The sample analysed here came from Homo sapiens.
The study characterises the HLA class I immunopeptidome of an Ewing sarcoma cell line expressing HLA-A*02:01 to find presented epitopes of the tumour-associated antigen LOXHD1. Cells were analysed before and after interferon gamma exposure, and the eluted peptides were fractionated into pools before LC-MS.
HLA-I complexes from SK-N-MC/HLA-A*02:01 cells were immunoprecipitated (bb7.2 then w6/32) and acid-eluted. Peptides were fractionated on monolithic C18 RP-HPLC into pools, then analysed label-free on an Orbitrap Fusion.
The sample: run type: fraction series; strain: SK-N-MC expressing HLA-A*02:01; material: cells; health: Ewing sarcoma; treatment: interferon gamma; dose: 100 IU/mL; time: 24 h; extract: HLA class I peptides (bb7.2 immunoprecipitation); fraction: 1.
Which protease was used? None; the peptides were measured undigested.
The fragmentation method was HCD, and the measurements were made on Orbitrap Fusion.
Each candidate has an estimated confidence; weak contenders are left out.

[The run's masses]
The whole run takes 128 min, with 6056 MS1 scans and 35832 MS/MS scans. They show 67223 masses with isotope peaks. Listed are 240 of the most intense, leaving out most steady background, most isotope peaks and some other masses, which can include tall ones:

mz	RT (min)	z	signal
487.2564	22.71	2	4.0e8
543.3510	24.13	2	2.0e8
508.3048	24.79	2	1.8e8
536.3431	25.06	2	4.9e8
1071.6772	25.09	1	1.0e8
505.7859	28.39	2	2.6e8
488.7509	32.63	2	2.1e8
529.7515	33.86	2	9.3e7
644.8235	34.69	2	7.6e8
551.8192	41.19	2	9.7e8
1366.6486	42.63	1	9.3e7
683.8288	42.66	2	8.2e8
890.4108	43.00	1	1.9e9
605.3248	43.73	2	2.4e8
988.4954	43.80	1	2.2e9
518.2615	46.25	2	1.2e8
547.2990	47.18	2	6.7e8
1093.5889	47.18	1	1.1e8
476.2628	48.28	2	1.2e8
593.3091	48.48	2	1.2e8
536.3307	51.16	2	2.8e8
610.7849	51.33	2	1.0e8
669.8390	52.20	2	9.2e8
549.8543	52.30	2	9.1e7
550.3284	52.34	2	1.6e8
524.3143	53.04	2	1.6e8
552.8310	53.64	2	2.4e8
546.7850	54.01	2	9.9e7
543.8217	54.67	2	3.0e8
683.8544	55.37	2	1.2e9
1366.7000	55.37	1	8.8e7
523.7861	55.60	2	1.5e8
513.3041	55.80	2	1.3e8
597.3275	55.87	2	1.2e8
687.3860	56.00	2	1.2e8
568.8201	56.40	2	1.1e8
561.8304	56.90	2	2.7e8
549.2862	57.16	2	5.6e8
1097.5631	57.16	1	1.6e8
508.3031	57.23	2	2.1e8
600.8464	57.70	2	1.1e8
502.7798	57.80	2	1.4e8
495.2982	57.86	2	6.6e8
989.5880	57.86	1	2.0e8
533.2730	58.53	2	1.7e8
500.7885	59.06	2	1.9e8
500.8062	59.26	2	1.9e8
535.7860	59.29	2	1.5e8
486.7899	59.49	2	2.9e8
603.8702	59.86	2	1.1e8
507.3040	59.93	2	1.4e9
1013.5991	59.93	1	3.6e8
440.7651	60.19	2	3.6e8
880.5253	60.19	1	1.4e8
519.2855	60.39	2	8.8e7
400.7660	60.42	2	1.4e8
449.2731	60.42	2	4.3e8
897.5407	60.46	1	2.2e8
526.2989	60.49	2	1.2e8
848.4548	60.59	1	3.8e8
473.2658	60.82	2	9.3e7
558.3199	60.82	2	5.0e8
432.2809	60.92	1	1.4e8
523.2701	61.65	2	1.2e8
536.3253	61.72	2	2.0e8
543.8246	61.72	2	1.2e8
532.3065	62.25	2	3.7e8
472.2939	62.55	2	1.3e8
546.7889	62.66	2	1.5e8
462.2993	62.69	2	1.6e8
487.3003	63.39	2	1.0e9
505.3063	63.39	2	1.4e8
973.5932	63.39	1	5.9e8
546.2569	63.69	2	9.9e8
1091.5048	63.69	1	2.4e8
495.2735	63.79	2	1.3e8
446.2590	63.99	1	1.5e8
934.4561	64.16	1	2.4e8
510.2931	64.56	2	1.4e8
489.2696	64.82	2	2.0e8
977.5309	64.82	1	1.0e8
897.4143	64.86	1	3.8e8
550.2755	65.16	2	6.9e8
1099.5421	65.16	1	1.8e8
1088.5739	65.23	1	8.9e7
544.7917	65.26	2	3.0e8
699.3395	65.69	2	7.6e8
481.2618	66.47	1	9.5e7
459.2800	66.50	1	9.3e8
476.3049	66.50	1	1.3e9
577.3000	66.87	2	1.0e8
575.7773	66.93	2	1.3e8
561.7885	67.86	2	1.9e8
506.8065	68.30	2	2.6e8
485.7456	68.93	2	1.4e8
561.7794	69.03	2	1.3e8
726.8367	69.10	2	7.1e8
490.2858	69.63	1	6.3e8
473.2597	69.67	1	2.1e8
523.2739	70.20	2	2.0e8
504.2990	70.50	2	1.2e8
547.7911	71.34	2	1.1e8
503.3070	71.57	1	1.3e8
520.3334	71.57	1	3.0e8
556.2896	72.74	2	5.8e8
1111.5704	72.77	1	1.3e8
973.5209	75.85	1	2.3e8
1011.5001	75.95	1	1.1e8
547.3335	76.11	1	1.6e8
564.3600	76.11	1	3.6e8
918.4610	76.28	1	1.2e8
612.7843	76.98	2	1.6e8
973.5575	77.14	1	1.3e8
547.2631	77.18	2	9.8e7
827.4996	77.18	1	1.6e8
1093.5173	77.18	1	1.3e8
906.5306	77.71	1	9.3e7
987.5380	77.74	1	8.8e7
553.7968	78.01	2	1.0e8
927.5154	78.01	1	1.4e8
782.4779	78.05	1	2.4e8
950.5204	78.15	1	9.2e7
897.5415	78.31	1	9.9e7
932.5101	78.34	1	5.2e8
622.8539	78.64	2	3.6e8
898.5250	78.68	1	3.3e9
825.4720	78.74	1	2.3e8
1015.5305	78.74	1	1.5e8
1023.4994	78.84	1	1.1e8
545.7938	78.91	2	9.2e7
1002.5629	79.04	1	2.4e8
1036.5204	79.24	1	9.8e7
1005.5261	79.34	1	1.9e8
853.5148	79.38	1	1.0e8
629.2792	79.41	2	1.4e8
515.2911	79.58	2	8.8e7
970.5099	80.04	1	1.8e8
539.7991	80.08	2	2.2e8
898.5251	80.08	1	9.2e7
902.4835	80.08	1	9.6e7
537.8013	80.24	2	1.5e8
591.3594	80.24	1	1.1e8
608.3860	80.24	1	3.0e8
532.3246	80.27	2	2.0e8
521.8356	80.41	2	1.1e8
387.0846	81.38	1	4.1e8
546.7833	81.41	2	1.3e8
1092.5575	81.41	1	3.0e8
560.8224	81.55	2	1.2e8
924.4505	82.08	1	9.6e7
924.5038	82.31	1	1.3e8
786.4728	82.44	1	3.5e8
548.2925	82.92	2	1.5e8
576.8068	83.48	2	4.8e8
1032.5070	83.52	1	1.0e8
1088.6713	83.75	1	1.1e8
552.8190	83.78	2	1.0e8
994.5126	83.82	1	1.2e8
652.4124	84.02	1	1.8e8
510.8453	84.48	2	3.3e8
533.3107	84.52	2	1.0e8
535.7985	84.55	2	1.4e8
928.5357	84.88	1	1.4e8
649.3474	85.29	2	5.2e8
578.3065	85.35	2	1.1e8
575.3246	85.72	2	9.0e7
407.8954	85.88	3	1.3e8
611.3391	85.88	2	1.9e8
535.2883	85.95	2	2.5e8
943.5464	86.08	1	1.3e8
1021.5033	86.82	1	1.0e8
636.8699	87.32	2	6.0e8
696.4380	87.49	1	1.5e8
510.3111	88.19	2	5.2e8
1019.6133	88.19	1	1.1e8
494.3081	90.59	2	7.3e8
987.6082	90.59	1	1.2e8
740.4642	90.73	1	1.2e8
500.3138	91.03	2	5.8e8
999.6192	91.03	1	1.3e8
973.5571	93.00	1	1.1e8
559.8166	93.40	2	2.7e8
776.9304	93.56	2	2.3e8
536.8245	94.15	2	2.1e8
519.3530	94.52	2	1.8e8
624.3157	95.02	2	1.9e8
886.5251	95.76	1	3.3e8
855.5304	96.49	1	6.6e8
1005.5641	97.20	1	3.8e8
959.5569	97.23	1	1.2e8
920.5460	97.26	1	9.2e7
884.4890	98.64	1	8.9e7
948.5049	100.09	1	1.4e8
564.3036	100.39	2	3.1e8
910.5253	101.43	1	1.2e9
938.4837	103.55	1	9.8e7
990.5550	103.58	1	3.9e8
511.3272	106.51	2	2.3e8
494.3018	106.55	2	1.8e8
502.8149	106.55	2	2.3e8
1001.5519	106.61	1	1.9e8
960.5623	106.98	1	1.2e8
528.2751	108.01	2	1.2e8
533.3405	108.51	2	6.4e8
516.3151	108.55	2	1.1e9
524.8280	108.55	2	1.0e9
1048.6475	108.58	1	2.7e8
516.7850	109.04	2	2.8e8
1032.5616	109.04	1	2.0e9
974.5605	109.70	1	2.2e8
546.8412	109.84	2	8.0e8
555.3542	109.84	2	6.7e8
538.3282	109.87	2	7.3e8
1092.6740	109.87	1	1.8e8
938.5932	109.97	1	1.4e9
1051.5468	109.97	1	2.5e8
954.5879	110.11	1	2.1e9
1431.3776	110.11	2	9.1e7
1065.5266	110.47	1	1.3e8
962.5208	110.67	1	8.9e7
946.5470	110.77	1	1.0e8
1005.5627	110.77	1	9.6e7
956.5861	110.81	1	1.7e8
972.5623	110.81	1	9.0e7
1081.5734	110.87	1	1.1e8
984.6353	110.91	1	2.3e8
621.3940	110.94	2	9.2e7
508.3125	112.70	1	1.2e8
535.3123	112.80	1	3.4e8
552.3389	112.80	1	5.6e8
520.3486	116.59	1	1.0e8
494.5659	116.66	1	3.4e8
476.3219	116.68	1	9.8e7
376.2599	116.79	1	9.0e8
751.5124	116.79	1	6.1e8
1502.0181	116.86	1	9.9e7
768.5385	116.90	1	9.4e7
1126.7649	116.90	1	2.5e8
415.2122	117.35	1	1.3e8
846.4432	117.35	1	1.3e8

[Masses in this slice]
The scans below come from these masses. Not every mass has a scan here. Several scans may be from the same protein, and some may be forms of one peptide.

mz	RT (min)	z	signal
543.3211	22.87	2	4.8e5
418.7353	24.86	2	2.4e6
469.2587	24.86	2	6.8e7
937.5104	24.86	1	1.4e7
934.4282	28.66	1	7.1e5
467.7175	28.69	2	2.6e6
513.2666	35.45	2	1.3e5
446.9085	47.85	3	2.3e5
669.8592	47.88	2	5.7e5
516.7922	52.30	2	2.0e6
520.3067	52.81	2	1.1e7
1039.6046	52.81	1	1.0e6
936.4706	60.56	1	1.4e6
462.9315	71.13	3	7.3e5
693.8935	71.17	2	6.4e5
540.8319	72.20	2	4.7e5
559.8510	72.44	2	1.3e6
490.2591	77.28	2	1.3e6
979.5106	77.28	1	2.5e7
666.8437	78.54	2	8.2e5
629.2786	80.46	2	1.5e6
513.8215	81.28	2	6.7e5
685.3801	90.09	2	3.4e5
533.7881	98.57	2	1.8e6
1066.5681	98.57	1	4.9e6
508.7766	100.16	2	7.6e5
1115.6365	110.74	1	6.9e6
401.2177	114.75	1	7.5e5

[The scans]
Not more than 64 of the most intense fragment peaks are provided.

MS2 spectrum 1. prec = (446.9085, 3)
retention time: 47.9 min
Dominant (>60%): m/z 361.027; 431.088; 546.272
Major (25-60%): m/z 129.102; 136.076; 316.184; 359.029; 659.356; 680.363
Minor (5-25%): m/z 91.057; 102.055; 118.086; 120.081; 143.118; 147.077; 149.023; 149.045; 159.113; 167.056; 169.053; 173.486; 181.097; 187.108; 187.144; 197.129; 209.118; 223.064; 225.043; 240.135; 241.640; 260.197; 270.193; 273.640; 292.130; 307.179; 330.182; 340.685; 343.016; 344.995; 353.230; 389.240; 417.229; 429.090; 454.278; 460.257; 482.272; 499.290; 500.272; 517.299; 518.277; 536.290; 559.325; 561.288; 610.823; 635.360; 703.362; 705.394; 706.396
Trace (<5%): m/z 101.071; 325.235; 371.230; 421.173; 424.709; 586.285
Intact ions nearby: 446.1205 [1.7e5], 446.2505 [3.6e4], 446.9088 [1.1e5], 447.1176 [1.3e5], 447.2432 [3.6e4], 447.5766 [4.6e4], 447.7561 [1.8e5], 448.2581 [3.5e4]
Interpretation: RLM[Oxidation]EIYQEKL
Match probability: 0.99
Source protein: Stalled ribosome sensor GCN1 (GCN1, Q92616)
Marked peaks:
y2+	260.197
y3+	389.240
y4+	517.299
y5+	680.363
y5++	340.685
b2+	270.193
b3+	417.229
b3++	209.118
b4+	546.272
b4++	273.640
b5+	659.356
b5++	330.182
y3-H2O+	371.230
y4-H2O+	499.290
y4-NH3+	500.272
b3-CH4SO+	353.230
b4-CH4SO+	482.272
a4+	518.277
int(YQE)	421.173
immonium Q	101.071
immonium E	102.055
immonium Y	136.076

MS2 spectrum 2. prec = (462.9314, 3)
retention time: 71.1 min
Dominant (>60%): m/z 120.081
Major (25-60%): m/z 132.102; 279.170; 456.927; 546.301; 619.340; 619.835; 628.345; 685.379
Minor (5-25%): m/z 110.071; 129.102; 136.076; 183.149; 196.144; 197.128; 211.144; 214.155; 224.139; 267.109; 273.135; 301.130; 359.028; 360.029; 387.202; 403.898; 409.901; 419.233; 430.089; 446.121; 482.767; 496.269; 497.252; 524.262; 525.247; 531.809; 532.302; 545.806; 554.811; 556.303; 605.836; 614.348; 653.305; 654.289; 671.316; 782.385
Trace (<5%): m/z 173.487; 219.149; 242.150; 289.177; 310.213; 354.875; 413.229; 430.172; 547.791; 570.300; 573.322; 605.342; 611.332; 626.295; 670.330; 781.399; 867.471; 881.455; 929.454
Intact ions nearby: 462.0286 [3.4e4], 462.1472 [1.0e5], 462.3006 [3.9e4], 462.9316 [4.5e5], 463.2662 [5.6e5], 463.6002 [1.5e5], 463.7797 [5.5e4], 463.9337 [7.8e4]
Interpretation: QLYHEKPLVFL
Match probability: 0.90
Source protein: Coiled-coil domain-containing protein 97 (CCDC97, Q96F63)
Marked peaks:
y1+	132.102
y2+	279.170
y9++	573.322
b2+	242.150
b5+	671.316
b9++	554.811
b10++	628.345
b2-H2O+	224.139
b3-H2O+	387.202
b4-H2O+	524.262
b4-NH3+	525.247
b5-H2O+	653.305
b5-NH3+	654.289
b6-H2O+	781.399
b6-NH3+	782.385
b8-H2O++	496.269
b9-H2O++	545.806
b9-NH3++	546.301
b10-H2O++	619.340
b10-NH3++	619.835
a2+	214.155
precursor-H2O+++	456.927
int(PL-CO)	183.149
int(PL)	211.144
int(HE)	267.109
int(YH-CO)	273.135
int(YH)	301.130
int(PLV)	310.213
int(YHE)	430.172
immonium H	110.071
immonium F	120.081
immonium Y	136.076

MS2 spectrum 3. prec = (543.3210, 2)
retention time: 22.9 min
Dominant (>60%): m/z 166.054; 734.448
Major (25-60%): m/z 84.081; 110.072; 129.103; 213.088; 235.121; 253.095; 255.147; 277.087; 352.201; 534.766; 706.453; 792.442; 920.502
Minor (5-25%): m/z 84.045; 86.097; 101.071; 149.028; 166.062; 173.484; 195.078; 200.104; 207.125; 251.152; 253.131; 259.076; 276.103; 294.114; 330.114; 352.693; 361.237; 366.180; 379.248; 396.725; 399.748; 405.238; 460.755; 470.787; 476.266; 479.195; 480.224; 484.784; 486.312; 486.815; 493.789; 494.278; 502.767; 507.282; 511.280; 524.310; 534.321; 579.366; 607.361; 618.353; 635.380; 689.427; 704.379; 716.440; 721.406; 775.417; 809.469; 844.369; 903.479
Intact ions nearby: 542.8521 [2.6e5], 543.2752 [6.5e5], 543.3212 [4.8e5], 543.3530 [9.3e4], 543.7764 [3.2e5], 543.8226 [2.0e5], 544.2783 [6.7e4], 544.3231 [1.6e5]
Interpretation: RVNHKVPHV
Match probability: 0.99
Source protein: Signal transducing adapter molecule 2 (STAM2, O75886)
Marked peaks:
y2+	255.147
y3+	352.201
y5+	579.366
b4+	507.282
b5+	635.380
b6+	734.448
b8++	484.784
b5-NH3+	618.353
b6-H2O+	716.440
b8-NH3++	476.266
a6+	706.453
precursor-H2O++	534.321
immonium K-NH3	84.081
immonium H	110.072
Probable co-eluting peptide: KLHDINAQM[Oxidation], charge 2, m/z 543.28; its peaks: y1+ 166.054, y2+ 294.114, b3+ 379.248, y4+ 479.195, b4+ 494.278, b5+ 607.361, b6+ 721.406, b7+ 792.442, y7+ 844.369, b8+ 920.502

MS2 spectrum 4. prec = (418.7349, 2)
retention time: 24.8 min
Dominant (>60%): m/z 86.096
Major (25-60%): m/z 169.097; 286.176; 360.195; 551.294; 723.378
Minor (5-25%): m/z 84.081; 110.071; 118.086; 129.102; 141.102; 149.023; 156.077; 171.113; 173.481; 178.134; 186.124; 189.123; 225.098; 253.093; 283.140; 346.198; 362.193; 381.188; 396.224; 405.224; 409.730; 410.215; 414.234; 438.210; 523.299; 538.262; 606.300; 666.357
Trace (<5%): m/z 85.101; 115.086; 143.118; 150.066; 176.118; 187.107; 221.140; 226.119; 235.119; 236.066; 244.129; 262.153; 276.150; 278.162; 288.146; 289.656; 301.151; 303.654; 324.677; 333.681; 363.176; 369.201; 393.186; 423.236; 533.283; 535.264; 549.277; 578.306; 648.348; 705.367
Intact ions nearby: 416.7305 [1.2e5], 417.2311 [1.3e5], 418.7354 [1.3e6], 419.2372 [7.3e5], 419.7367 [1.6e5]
Interpretation: LGKDHPAV
Match probability: 0.99
Source protein: Kinesin light chain 1 (KLC1, Q07866) (or a close relative)
Marked peaks:
y1+	118.086
y2+	189.123
y3+	286.176
y4+	423.236
y5+	538.262
y6+	666.357
y6++	333.681
y7+	723.378
y7++	362.193
b2+	171.113
b4+	414.234
b5+	551.294
b5++	276.150
b6+	648.348
b6++	324.677
b7++	360.195
y4-H2O+	405.224
y7-H2O+	705.367
b4-H2O+	396.224
b5-H2O+	533.283
a2+	143.118
a5+	523.299
precursor-H2O++	409.730
int(PA-CO)	141.102
int(PA)	169.097
int(GK)	186.124
int(DH-CO)	225.098
int(HP)	235.119
int(KD)	244.129
int(DH)	253.093
int(GKD)	301.151
int(KDH)	381.188
int(GKDH)	438.210
immonium K-NH3	84.081
immonium L/I	86.096
immonium H	110.071

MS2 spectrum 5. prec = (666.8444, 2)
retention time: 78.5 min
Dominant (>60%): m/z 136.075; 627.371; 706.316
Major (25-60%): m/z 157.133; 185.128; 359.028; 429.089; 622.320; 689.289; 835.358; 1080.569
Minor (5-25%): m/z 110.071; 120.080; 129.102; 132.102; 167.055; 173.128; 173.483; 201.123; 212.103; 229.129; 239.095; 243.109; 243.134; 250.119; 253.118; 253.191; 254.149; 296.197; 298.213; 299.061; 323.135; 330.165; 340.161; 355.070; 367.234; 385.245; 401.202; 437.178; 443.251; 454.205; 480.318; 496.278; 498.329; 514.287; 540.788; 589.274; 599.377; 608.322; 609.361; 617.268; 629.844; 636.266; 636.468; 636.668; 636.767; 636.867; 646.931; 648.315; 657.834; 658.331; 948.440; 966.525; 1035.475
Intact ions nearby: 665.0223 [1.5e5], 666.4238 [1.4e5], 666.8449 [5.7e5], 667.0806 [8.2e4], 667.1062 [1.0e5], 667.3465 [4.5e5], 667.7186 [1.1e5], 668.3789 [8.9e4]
Interpretation: AILSLEPNQNYA
Match probability: 0.99
Source protein: Stalled ribosome sensor GCN1 (GCN1, Q92616)
Marked peaks:
y2+	253.118
y6+	706.316
y7+	835.358
y8+	948.440
y9+	1035.475
b2+	185.128
b3+	298.213
b4+	385.245
b5+	498.329
b6+	627.371
b9+	966.525
b10+	1080.569
y6-NH3+	689.289
b4-H2O+	367.234
b5-H2O+	480.318
b6-H2O+	609.361
a2+	157.133
a6+	599.377
precursor-H2O++	657.834
precursor-NH3++	658.331
int(LS-CO)	173.128
int(LS)	201.123
int(PN)	212.103
int(NQ)	243.109
int(LE)	243.134
int(SLE)	330.165
int(PNQ)	340.161
int(LSLE)	443.251
int(PNQN)	454.205
int(PNQNY)	617.268
immonium Y	136.075

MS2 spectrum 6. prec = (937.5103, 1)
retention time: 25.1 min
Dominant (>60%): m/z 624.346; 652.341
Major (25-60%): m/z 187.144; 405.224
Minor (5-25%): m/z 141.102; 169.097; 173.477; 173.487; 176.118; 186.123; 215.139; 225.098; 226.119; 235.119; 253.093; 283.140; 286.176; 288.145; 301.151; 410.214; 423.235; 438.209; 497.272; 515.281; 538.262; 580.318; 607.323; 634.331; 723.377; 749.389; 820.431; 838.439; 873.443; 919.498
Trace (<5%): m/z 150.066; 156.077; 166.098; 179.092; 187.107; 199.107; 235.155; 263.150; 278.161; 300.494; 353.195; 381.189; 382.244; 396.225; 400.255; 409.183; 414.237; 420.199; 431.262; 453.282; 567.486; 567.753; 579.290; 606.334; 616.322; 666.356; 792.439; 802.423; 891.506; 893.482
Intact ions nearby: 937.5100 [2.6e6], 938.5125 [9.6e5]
Against scan 4, this peptide measures about 101.05 Da heavier. The peaks in common include scan 4's y3+, y4+, y5+, y6+ and y7+. Moved by the same mass: that scan's b4+ to 515.281 (b5+ here), b5+ to 652.341 (b6+ here), b6+ to 749.389 (b7+ here).
Interpretation: TLGKDHPAV
Match probability: 0.99
Source protein: Kinesin light chain 1 (KLC1, Q07866) (or a close relative)
Marked peaks:
y3+	286.176
y4+	423.235
y5+	538.262
y6+	666.356
y7+	723.377
b2+	215.139
b4+	400.255
b5+	515.281
b6+	652.341
b7+	749.389
b8+	820.431
y4-H2O+	405.224
b4-H2O+	382.244
b5-H2O+	497.272
b6-H2O+	634.331
b8-H2O+	802.423
a2+	187.144
a6+	624.346
a8+	792.439
precursor-H2O+	919.498
int(PA-CO)	141.102
int(PA)	169.097
int(GK)	186.123
int(DH-CO)	225.098
int(HP)	235.119
int(DH)	253.093
int(GKD)	301.151
int(KDH)	381.189
int(LGKD)	414.237
int(GKDH)	438.209

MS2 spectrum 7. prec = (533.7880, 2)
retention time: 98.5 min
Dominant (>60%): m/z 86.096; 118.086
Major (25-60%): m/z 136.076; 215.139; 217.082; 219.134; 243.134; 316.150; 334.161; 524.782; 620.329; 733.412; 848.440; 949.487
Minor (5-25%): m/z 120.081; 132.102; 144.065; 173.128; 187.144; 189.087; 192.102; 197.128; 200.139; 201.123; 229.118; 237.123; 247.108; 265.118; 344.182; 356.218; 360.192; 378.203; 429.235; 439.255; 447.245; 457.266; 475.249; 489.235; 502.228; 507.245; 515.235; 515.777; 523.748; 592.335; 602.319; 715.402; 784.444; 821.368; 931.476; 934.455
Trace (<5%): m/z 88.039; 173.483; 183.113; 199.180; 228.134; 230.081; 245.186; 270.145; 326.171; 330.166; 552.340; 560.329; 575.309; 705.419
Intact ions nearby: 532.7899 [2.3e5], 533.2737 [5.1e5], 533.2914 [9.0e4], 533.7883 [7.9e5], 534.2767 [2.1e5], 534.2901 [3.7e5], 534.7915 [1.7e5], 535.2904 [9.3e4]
Interpretation: YTIELLDTV
Match probability: 0.99
Source protein: Small G protein signaling modulator 2 (SGSM2, O43147)
Marked peaks:
y1+	118.086
y2+	219.134
y3+	334.161
y4+	447.245
y5+	560.329
b2+	265.118
b3+	378.203
b4+	507.245
b5+	620.329
b6+	733.412
b7+	848.440
b8+	949.487
y2-H2O+	201.123
y3-H2O+	316.150
y4-H2O+	429.235
y7-H2O+	784.444
b2-H2O+	247.108
b3-H2O+	360.192
b4-H2O+	489.235
b5-H2O+	602.319
b6-H2O+	715.402
b8-H2O+	931.476
a2+	237.123
a5+	592.335
a6+	705.419
precursor-H2O++	524.782
int(TI-CO)	187.144
int(DT-CO)	189.087
int(TI-H2O)	197.128
int(TI)	215.139
int(DT)	217.082
int(LD)	229.118
int(IE)	243.134
int(TIE-H2O)	326.171
int(LDT)	330.166
int(TIE)	344.182
int(IEL)	356.218
int(TIEL)	457.266
immonium L/I	86.096
immonium D	88.039
immonium Y	136.076

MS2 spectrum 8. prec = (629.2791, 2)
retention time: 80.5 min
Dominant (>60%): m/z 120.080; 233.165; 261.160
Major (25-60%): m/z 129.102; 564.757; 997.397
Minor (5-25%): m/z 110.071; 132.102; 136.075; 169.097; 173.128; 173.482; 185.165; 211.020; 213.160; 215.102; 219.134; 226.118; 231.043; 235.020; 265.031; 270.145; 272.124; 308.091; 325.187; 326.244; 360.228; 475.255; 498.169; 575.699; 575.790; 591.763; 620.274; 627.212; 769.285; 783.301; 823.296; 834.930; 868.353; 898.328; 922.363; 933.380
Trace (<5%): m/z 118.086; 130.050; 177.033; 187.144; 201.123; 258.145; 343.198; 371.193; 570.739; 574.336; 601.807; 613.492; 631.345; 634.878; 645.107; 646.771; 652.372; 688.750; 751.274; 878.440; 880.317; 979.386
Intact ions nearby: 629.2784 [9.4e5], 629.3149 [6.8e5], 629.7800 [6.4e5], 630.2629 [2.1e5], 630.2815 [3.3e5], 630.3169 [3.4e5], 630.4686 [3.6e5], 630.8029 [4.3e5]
Interpretation: none found

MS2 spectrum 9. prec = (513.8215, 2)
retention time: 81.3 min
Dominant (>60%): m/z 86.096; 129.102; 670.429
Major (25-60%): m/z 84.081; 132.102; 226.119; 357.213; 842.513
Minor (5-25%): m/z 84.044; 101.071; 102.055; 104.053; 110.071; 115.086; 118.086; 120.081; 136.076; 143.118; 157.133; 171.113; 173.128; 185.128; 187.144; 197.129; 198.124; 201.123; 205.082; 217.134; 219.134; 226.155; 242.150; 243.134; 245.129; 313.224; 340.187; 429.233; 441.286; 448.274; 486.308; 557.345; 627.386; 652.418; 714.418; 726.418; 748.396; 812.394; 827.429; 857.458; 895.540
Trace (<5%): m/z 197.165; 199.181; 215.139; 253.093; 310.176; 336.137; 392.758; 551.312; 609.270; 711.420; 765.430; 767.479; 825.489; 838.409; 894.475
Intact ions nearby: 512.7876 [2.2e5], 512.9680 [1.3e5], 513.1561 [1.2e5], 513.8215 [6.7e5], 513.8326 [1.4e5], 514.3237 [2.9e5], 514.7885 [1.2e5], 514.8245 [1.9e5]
Interpretation: ALKPFLPQL
Match probability: 0.99
Source protein: Stalled ribosome sensor GCN1 (GCN1, Q92616)
Marked peaks:
y1+	132.102
y3+	357.213
y6+	714.418
y7+	842.513
b2+	185.128
b3+	313.224
b5+	557.345
b6+	670.429
b7+	767.479
b8+	895.540
b8++	448.274
y2-H2O+	242.150
y2-NH3+	243.134
y3-NH3+	340.187
y7-NH3+	825.489
b4-NH3++	197.129
b6-H2O+	652.418
a2+	157.133
int(PQ-CO)	198.124
int(PF-CO)	217.134
int(PQ)	226.119
int(KP)	226.155
int(PF)	245.129
int(LKPF)	486.308
immonium Q-NH3	84.044
immonium K-NH3	84.081
immonium L/I	86.096
immonium Q	101.071
immonium F	120.081

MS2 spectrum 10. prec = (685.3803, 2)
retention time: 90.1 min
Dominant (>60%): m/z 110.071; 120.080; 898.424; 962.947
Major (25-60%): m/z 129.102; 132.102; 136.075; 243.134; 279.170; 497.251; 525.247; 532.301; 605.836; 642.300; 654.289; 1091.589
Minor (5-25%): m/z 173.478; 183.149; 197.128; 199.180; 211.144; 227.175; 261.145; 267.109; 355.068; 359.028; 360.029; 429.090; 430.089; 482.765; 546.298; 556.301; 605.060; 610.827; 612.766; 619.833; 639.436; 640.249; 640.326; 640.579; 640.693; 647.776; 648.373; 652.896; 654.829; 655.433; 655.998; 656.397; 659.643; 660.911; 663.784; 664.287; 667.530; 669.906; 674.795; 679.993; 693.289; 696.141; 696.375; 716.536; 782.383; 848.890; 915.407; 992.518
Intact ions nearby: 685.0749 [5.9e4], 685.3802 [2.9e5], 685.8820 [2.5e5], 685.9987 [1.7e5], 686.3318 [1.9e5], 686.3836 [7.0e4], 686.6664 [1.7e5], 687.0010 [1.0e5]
Against scan 2, this peptide measures about 17.03 Da lighter. Recurring here: scan 2's y1+ and y2+. Moved by the same mass, divided by the ion's charge: that scan's b5+ to 654.289, b9++ to 546.298, b10++ to 619.833.
Interpretation: [Gln->pyro-Glu]-QLYHEKPLVFL
Match probability: 0.99
Source protein: Coiled-coil domain-containing protein 97 (CCDC97, Q96F63)
Marked peaks:
y1+	132.102
y2+	279.170
b4+	525.247
b5+	654.289
b6+	782.383
b8+	992.518
b9+	1091.589
b9++	546.298
b10++	619.833
b10-H2O++	610.827
a2+	197.128
a4+	497.251
immonium H	110.071
immonium F	120.080
immonium Y	136.075

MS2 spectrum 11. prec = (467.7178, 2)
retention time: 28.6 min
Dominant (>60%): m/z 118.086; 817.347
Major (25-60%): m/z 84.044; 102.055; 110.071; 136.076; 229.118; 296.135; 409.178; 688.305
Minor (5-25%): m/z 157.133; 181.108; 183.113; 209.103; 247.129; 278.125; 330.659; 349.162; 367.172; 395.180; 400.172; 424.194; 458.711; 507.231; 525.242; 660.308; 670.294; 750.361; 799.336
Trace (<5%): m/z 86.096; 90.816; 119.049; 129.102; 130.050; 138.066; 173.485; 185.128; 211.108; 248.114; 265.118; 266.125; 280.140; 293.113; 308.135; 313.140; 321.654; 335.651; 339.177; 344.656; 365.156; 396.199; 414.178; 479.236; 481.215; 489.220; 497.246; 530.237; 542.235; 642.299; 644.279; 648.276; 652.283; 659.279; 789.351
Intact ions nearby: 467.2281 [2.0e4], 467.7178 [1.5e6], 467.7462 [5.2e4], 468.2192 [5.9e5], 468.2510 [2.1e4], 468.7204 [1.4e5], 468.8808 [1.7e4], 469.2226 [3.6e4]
Interpretation: SAHAGTYEV
Match probability: 0.99
Source protein: Translocon-associated protein subunit delta (SSR4, P51571)
Marked peaks:
y1+	118.086
y2+	247.129
b3+	296.135
b4+	367.172
b5+	424.194
b6+	525.242
b7+	688.305
b7++	344.656
b8+	817.347
b8++	409.178
y2-H2O+	229.118
b3-H2O+	278.125
b4-H2O+	349.162
b6-H2O+	507.231
b7-H2O+	670.294
b7-H2O++	335.651
b8-H2O+	799.336
b8-H2O++	400.172
a4+	339.177
a5+	396.199
a6+	497.246
a7+	660.308
a8+	789.351
precursor-H2O++	458.711
int(AH-CO)	181.108
int(AH)	209.103
int(TY)	265.118
int(HAG)	266.125
int(AHA)	280.140
int(YE)	293.113
immonium E-H2O	84.044
immonium E	102.055
immonium H	110.071
immonium Y	136.076

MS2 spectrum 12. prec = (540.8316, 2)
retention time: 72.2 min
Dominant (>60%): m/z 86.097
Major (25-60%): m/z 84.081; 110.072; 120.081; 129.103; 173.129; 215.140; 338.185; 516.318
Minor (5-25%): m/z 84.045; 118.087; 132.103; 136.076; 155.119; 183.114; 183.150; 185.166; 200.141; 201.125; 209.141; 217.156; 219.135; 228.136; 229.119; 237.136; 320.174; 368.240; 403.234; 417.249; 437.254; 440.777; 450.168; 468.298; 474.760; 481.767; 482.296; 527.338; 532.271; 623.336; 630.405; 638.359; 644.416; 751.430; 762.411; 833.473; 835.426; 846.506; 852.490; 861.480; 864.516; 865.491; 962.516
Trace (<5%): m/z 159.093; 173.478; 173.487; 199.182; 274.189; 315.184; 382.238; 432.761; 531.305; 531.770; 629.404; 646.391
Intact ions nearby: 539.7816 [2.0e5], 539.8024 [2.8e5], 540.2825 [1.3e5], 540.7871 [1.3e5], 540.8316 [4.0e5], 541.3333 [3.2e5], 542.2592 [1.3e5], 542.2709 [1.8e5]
Interpretation: SLHVWKIVV
Match probability: 0.99
Source protein: Stalled ribosome sensor GCN1 (GCN1, Q92616)
Marked peaks:
y1+	118.087
y2+	217.156
y5+	644.416
y7++	440.777
b2+	201.125
b3+	338.185
b4+	437.254
b5+	623.336
b6+	751.430
b7+	864.516
b7++	432.761
b8++	482.296
b2-H2O+	183.114
b3-H2O+	320.174
b7-H2O+	846.506
a2+	173.129
int(HV-CO)	209.141
int(HV)	237.136
int(WK)	315.184
int(VWKI)	527.338
immonium K-NH3	84.081
immonium L/I	86.097
immonium H	110.072
immonium W	159.093

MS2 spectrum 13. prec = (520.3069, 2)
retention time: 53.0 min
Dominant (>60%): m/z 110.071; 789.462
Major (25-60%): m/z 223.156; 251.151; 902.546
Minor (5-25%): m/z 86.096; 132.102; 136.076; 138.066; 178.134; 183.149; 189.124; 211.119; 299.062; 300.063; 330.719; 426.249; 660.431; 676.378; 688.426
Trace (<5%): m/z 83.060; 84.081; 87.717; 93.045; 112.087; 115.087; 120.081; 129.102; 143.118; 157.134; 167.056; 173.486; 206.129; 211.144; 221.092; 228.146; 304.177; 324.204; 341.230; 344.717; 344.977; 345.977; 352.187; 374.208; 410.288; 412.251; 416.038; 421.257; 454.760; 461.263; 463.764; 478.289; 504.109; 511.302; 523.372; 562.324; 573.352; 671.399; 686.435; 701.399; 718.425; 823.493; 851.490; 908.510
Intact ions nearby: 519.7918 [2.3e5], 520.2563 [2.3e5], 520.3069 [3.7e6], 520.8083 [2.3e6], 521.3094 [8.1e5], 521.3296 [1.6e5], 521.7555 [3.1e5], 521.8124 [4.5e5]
Interpretation: HLARPIYGL
Match probability: 0.99
Source protein: Zinc finger transcription factor Trps1 (TRPS1, Q9UHF7)
Marked peaks:
y1+	132.102
y2+	189.124
y3+	352.187
y5+	562.324
y6+	718.425
y7+	789.462
y8+	902.546
b2+	251.151
b4+	478.289
b6+	688.426
b6++	344.717
b7+	851.490
b7++	426.249
b8+	908.510
b8++	454.760
y6-NH3+	701.399
b3-H2O+	304.177
b4-NH3+	461.263
b6-NH3+	671.399
a2+	223.156
a6+	660.431
a7+	823.493
precursor-H2O++	511.302
int(PI-CO)	183.149
int(PI)	211.144
int(YG)	221.092
int(AR)	228.146
int(LAR)	341.230
int(PIY)	374.208
immonium L/I	86.096
immonium H	110.071
immonium R-NH3	112.087
immonium Y	136.076

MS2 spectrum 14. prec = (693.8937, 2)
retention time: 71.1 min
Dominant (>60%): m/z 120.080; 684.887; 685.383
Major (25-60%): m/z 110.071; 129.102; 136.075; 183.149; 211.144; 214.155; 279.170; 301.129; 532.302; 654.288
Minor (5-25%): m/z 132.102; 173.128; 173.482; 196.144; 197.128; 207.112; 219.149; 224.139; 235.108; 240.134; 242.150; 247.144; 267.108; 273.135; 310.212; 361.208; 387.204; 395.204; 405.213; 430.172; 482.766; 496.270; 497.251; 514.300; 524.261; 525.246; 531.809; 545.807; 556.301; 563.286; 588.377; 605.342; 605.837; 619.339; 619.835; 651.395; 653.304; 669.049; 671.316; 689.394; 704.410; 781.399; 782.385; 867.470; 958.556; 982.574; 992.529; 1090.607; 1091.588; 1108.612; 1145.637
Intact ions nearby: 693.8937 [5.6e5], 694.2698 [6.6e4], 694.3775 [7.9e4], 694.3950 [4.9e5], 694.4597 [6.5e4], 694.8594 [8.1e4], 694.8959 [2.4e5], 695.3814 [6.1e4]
The same neutral mass as scan 2, in a different charge state and at about the same time. Shared peaks include that scan's b2+, b5+, y1+ and y2+.
Interpretation: QLYHEKPLVFL
Match probability: 0.99
Source protein: Coiled-coil domain-containing protein 97 (CCDC97, Q96F63)
Marked peaks:
y1+	132.102
y2+	279.170
y5+	588.377
y8+	982.574
y9+	1145.637
b2+	242.150
b3+	405.213
b5+	671.316
b9+	1108.612
b2-H2O+	224.139
b3-H2O+	387.204
b4-H2O+	524.261
b4-NH3+	525.246
b5-H2O+	653.304
b5-NH3+	654.288
b6-H2O+	781.399
b6-NH3+	782.385
b8-NH3+	992.529
b8-H2O++	496.270
b9-H2O+	1090.607
b9-NH3+	1091.588
b9-H2O++	545.807
b10-H2O++	619.339
b10-NH3++	619.835
a2+	214.155
precursor-H2O++	684.887
precursor-NH3++	685.383
int(PL-CO)	183.149
int(PL)	211.144
int(VF-CO)	219.149
int(VF)	247.144
int(HE)	267.108
int(YH-CO)	273.135
int(YH)	301.129
int(PLV)	310.212
int(HEK)	395.204
int(YHE)	430.172
immonium H	110.071
immonium F	120.080
immonium Y	136.075

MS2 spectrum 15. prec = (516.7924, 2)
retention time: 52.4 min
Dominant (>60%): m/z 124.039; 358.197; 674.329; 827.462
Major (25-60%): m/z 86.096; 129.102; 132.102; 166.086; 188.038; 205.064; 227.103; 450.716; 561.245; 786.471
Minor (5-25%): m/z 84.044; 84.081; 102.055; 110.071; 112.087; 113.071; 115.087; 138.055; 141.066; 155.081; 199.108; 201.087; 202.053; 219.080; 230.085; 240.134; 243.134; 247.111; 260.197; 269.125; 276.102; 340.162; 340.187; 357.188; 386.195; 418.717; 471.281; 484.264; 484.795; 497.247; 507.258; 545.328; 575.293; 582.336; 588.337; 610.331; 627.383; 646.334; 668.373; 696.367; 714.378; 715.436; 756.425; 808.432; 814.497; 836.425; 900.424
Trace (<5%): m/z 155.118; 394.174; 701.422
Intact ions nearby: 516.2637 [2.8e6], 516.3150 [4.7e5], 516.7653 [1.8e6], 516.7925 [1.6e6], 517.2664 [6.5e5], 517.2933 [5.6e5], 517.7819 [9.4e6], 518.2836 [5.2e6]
Interpretation: VM[Oxidation]AGLGVEKL
Match probability: 0.90
Source protein: Stalled ribosome sensor GCN1 (GCN1, Q92616)
Marked peaks:
y1+	132.102
y2+	260.197
y5+	545.328
y7+	715.436
y8+	786.471
b2+	247.111
y4-NH3+	471.281
precursor-CH4SO++	484.795
immonium E-H2O	84.044
immonium K-NH3	84.081
immonium L/I	86.096
immonium E	102.055
Probable co-eluting peptide: GM[Oxidation]AERIPEL, charge 2, m/z 516.26; its peaks: b2+ 205.064, b3+ 276.102, y3+ 358.197, b5+ 561.245, y5+ 627.383, b6+ 674.329, y6+ 756.425, y7+ 827.462, b8+ 900.424

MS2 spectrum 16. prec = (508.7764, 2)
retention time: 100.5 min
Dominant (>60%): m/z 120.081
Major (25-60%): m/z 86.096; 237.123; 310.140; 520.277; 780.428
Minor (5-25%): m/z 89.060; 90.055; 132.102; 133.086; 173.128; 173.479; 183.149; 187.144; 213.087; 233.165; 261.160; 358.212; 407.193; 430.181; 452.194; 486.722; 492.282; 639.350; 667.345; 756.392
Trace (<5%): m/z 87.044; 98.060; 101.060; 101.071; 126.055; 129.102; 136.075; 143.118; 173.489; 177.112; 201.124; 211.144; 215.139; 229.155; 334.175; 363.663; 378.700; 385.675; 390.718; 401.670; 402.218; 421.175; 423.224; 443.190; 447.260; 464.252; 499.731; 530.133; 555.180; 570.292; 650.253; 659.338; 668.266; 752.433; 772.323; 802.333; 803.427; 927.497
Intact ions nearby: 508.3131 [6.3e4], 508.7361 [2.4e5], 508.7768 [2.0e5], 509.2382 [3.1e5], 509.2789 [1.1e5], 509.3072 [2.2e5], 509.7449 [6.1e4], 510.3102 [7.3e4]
Interpretation: FLPPDPIFA
Match probability: 0.95
Source protein: Integral membrane protein DGCR2/IDD (DGCR2, P98153)
Marked peaks:
y1+	90.055
y2+	237.123
y4+	447.260
y6+	659.338
y7+	756.392
b2+	261.160
b3+	358.212
b5+	570.292
b6+	667.345
b7+	780.428
b8+	927.497
a2+	233.165
a6+	639.350
a7+	752.433
int(LP-CO)	183.149
int(LP)	211.144
int(PD)	213.087
int(PPD)	310.140
int(PPDP)	407.193
int(LPPD)	423.224
int(PPDPI)	520.277
immonium L/I	86.096
immonium F	120.081

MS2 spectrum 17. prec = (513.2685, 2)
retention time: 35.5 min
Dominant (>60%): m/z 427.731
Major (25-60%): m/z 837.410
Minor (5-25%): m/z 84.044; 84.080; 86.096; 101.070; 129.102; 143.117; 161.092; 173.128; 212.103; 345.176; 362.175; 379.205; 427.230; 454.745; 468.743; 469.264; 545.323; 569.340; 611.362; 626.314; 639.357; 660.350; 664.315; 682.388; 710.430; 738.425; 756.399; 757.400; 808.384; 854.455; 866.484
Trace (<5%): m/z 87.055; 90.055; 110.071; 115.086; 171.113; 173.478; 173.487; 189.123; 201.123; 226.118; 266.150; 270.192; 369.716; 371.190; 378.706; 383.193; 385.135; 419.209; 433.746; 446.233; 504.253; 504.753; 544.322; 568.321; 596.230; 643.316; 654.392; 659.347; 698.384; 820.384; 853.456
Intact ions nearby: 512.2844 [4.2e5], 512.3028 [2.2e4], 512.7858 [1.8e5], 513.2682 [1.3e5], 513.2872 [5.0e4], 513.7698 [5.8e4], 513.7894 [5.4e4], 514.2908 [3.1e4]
Interpretation: KLGPDDPNVA
Match probability: 0.90
Source protein: Kinesin light chain 1 (KLC1, Q07866)
Marked peaks:
y1+	90.055
y2+	189.123
b6+	626.314
b8+	837.410
b8++	419.209
b9++	468.743
y2-H2O+	171.113
y4-NH3+	383.193
b8-NH3+	820.384
precursor-NH3++	504.753
immonium K-NH3	84.080
immonium L/I	86.096
immonium N	87.055
Probable co-eluting peptide: RLPGSGAVQAA, charge 2, m/z 513.79; its peaks: y2+ 161.092, b2+ 270.192, b6+ 568.321, b7+ 639.357, b8+ 738.425, b9+ 866.484

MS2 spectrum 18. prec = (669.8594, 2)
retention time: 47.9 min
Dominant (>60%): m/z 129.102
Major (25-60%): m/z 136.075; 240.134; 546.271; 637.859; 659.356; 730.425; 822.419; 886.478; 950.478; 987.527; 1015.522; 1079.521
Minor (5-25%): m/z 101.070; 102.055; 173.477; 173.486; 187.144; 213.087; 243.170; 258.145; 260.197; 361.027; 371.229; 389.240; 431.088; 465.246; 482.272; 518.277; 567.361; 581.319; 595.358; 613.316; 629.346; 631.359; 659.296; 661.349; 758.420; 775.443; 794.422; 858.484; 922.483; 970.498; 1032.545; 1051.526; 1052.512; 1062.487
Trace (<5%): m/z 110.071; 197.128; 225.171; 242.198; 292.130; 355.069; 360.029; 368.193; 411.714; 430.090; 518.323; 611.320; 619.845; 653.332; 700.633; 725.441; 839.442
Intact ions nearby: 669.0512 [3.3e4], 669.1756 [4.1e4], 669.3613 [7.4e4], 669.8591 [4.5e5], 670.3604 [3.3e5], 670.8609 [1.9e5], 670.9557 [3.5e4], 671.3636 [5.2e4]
Same neutral mass as scan 1, at another charge and at about the same time. Shared peaks include scan 1's b4+, b5+, y2+ and y3+.
Interpretation: RLM[Oxidation]EIYQEKL
Match probability: 0.99
Source protein: Stalled ribosome sensor GCN1 (GCN1, Q92616)
Marked peaks:
y2+	260.197
y3+	389.240
y7+	922.483
b4+	546.271
b5+	659.356
b6+	822.419
b6++	411.714
b7+	950.478
b8+	1079.521
y2-NH3+	243.170
y3-H2O+	371.229
y6-H2O+	775.443
b4-CH4SO+	482.272
b5-CH4SO+	595.358
b6-CH4SO+	758.420
b7-CH4SO+	886.478
b8-CH4SO+	1015.522
b8-NH3+	1062.487
a2+	242.198
a4+	518.277
a5+	631.359
a6+	794.422
a8+	1051.526
precursor-CH4SO++	637.859
precursor-NH3++	661.349
immonium Q	101.070
immonium E	102.055
immonium Y	136.075

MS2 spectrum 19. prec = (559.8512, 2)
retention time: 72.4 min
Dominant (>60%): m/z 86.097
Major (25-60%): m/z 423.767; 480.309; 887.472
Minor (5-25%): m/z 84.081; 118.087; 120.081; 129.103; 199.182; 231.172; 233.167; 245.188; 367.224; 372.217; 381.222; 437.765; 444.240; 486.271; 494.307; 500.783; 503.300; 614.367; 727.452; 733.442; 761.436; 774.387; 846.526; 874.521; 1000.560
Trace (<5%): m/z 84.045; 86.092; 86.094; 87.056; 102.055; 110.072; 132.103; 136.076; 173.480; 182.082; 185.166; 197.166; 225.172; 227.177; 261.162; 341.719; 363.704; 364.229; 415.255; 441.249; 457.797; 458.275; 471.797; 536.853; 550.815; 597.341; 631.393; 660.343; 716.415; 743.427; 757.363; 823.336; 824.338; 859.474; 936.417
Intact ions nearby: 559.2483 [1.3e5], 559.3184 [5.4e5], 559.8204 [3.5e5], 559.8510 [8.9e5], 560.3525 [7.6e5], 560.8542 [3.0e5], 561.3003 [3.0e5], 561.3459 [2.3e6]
Interpretation: RLSEKFILL
Match probability: 0.99
Source protein: Mannosyl-oligosaccharide 1,2-alpha-mannosidase IB (MAN1A2, O60476)
Marked peaks:
y1+	132.103
y2+	245.188
b4+	486.271
b5+	614.367
b6+	761.436
b6++	381.222
b7+	874.521
b7++	437.765
b8++	494.307
y2-H2O+	227.177
b5-NH3+	597.341
b6-H2O+	743.427
b6-H2O++	372.217
a4+	458.275
a6+	733.442
a7+	846.526
int(FI-CO)	233.167
int(FI)	261.162
immonium E-H2O	84.045
immonium K-NH3	84.081
immonium L/I	86.097
immonium E	102.055
immonium F	120.081

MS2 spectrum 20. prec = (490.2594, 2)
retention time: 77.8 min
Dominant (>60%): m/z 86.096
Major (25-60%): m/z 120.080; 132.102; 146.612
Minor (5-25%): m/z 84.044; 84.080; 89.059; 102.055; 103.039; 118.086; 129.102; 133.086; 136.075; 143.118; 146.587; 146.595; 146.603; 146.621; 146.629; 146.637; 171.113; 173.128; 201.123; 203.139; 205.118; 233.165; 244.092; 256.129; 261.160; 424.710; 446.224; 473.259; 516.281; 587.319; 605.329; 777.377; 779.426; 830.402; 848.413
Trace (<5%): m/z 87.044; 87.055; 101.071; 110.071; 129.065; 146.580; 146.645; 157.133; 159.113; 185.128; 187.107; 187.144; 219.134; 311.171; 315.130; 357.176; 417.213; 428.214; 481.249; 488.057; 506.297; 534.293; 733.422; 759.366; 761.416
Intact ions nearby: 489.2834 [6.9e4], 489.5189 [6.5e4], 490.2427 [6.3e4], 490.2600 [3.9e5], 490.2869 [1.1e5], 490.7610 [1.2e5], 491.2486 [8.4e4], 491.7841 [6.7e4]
Interpretation: FLSSVAGDAL
Match probability: 0.95
Source protein: Stalled ribosome sensor GCN1 (GCN1, Q92616)
Marked peaks:
y1+	132.102
y2+	203.139
y5+	446.224
b2+	261.160
b5+	534.293
b6+	605.329
b8+	777.377
b9+	848.413
y2-H2O+	185.128
y4-H2O+	357.176
y5-H2O+	428.214
b4-H2O+	417.213
b5-H2O+	516.281
b6-H2O+	587.319
b8-H2O+	759.366
b9-H2O+	830.402
a2+	233.165
a5+	506.297
precursor-H2O++	481.249
int(AG-CO)	101.071
int(AG)	129.065
int(VA-CO)	143.118
int(SV-CO)	159.113
int(VA)	171.113
int(LS-CO)	173.128
int(SV)	187.107
int(LS)	201.123
int(AGD)	244.092
int(AGDA)	315.130
immonium L/I	86.096
immonium F	120.080

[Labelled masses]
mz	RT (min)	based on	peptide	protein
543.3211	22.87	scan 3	RVNHKVPHV	STAM2
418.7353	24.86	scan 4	LGKDHPAV	KLC1 (or a close relative)
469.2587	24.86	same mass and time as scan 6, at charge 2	TLGKDHPAV	KLC1 (or a close relative)
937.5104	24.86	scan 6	TLGKDHPAV	KLC1 (or a close relative)
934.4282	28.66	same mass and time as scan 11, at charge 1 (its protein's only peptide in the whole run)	SAHAGTYEV	SSR4 (rests on one peptide)
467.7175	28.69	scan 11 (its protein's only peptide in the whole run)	SAHAGTYEV	SSR4 (rests on one peptide)
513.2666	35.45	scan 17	KLGPDDPNVA	KLC1
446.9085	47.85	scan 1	RLM[Oxidation]EIYQEKL	GCN1
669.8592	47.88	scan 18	RLM[Oxidation]EIYQEKL	GCN1
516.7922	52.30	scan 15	VM[Oxidation]AGLGVEKL	GCN1
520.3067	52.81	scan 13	HLARPIYGL	TRPS1
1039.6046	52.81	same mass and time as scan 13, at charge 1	HLARPIYGL	TRPS1
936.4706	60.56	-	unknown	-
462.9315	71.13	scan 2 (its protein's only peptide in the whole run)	QLYHEKPLVFL	CCDC97 (rests on one peptide)
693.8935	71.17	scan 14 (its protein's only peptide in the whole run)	QLYHEKPLVFL	CCDC97 (rests on one peptide)
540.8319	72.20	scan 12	SLHVWKIVV	GCN1
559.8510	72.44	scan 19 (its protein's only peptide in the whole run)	RLSEKFILL	MAN1A2 (rests on one peptide)
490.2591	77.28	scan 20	FLSSVAGDAL	GCN1
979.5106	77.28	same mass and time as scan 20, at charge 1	FLSSVAGDAL	GCN1
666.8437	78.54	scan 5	AILSLEPNQNYA	GCN1
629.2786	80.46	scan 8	unknown	-
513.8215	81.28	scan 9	ALKPFLPQL	GCN1
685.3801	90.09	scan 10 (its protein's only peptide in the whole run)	[Gln->pyro-Glu]-QLYHEKPLVFL	CCDC97 (rests on one peptide)
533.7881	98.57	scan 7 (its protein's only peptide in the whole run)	YTIELLDTV	SGSM2 (rests on one peptide)
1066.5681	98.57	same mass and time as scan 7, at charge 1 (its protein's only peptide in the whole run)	YTIELLDTV	SGSM2 (rests on one peptide)
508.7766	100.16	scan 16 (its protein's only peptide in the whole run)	FLPPDPIFA	DGCR2 (rests on one peptide)
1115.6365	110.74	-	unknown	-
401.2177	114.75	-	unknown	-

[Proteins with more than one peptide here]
- Scans 1, 5, 9, 12, 15, 18 and 20: 6 peptides of Stalled ribosome sensor GCN1 (GCN1, Q92616). These scans cover residues 186-197, 1200-1209, 1723-1732, 1904-1912, 2096-2105 and 2340-2348 of its 2671 residues.
- Scans 4, 6 and 17: 3 peptides of Kinesin light chain 1 (KLC1, Q07866). These scans cover residues 288-296 and 372-381 of its 573 residues. 2 of the peptides could also come from a close relative.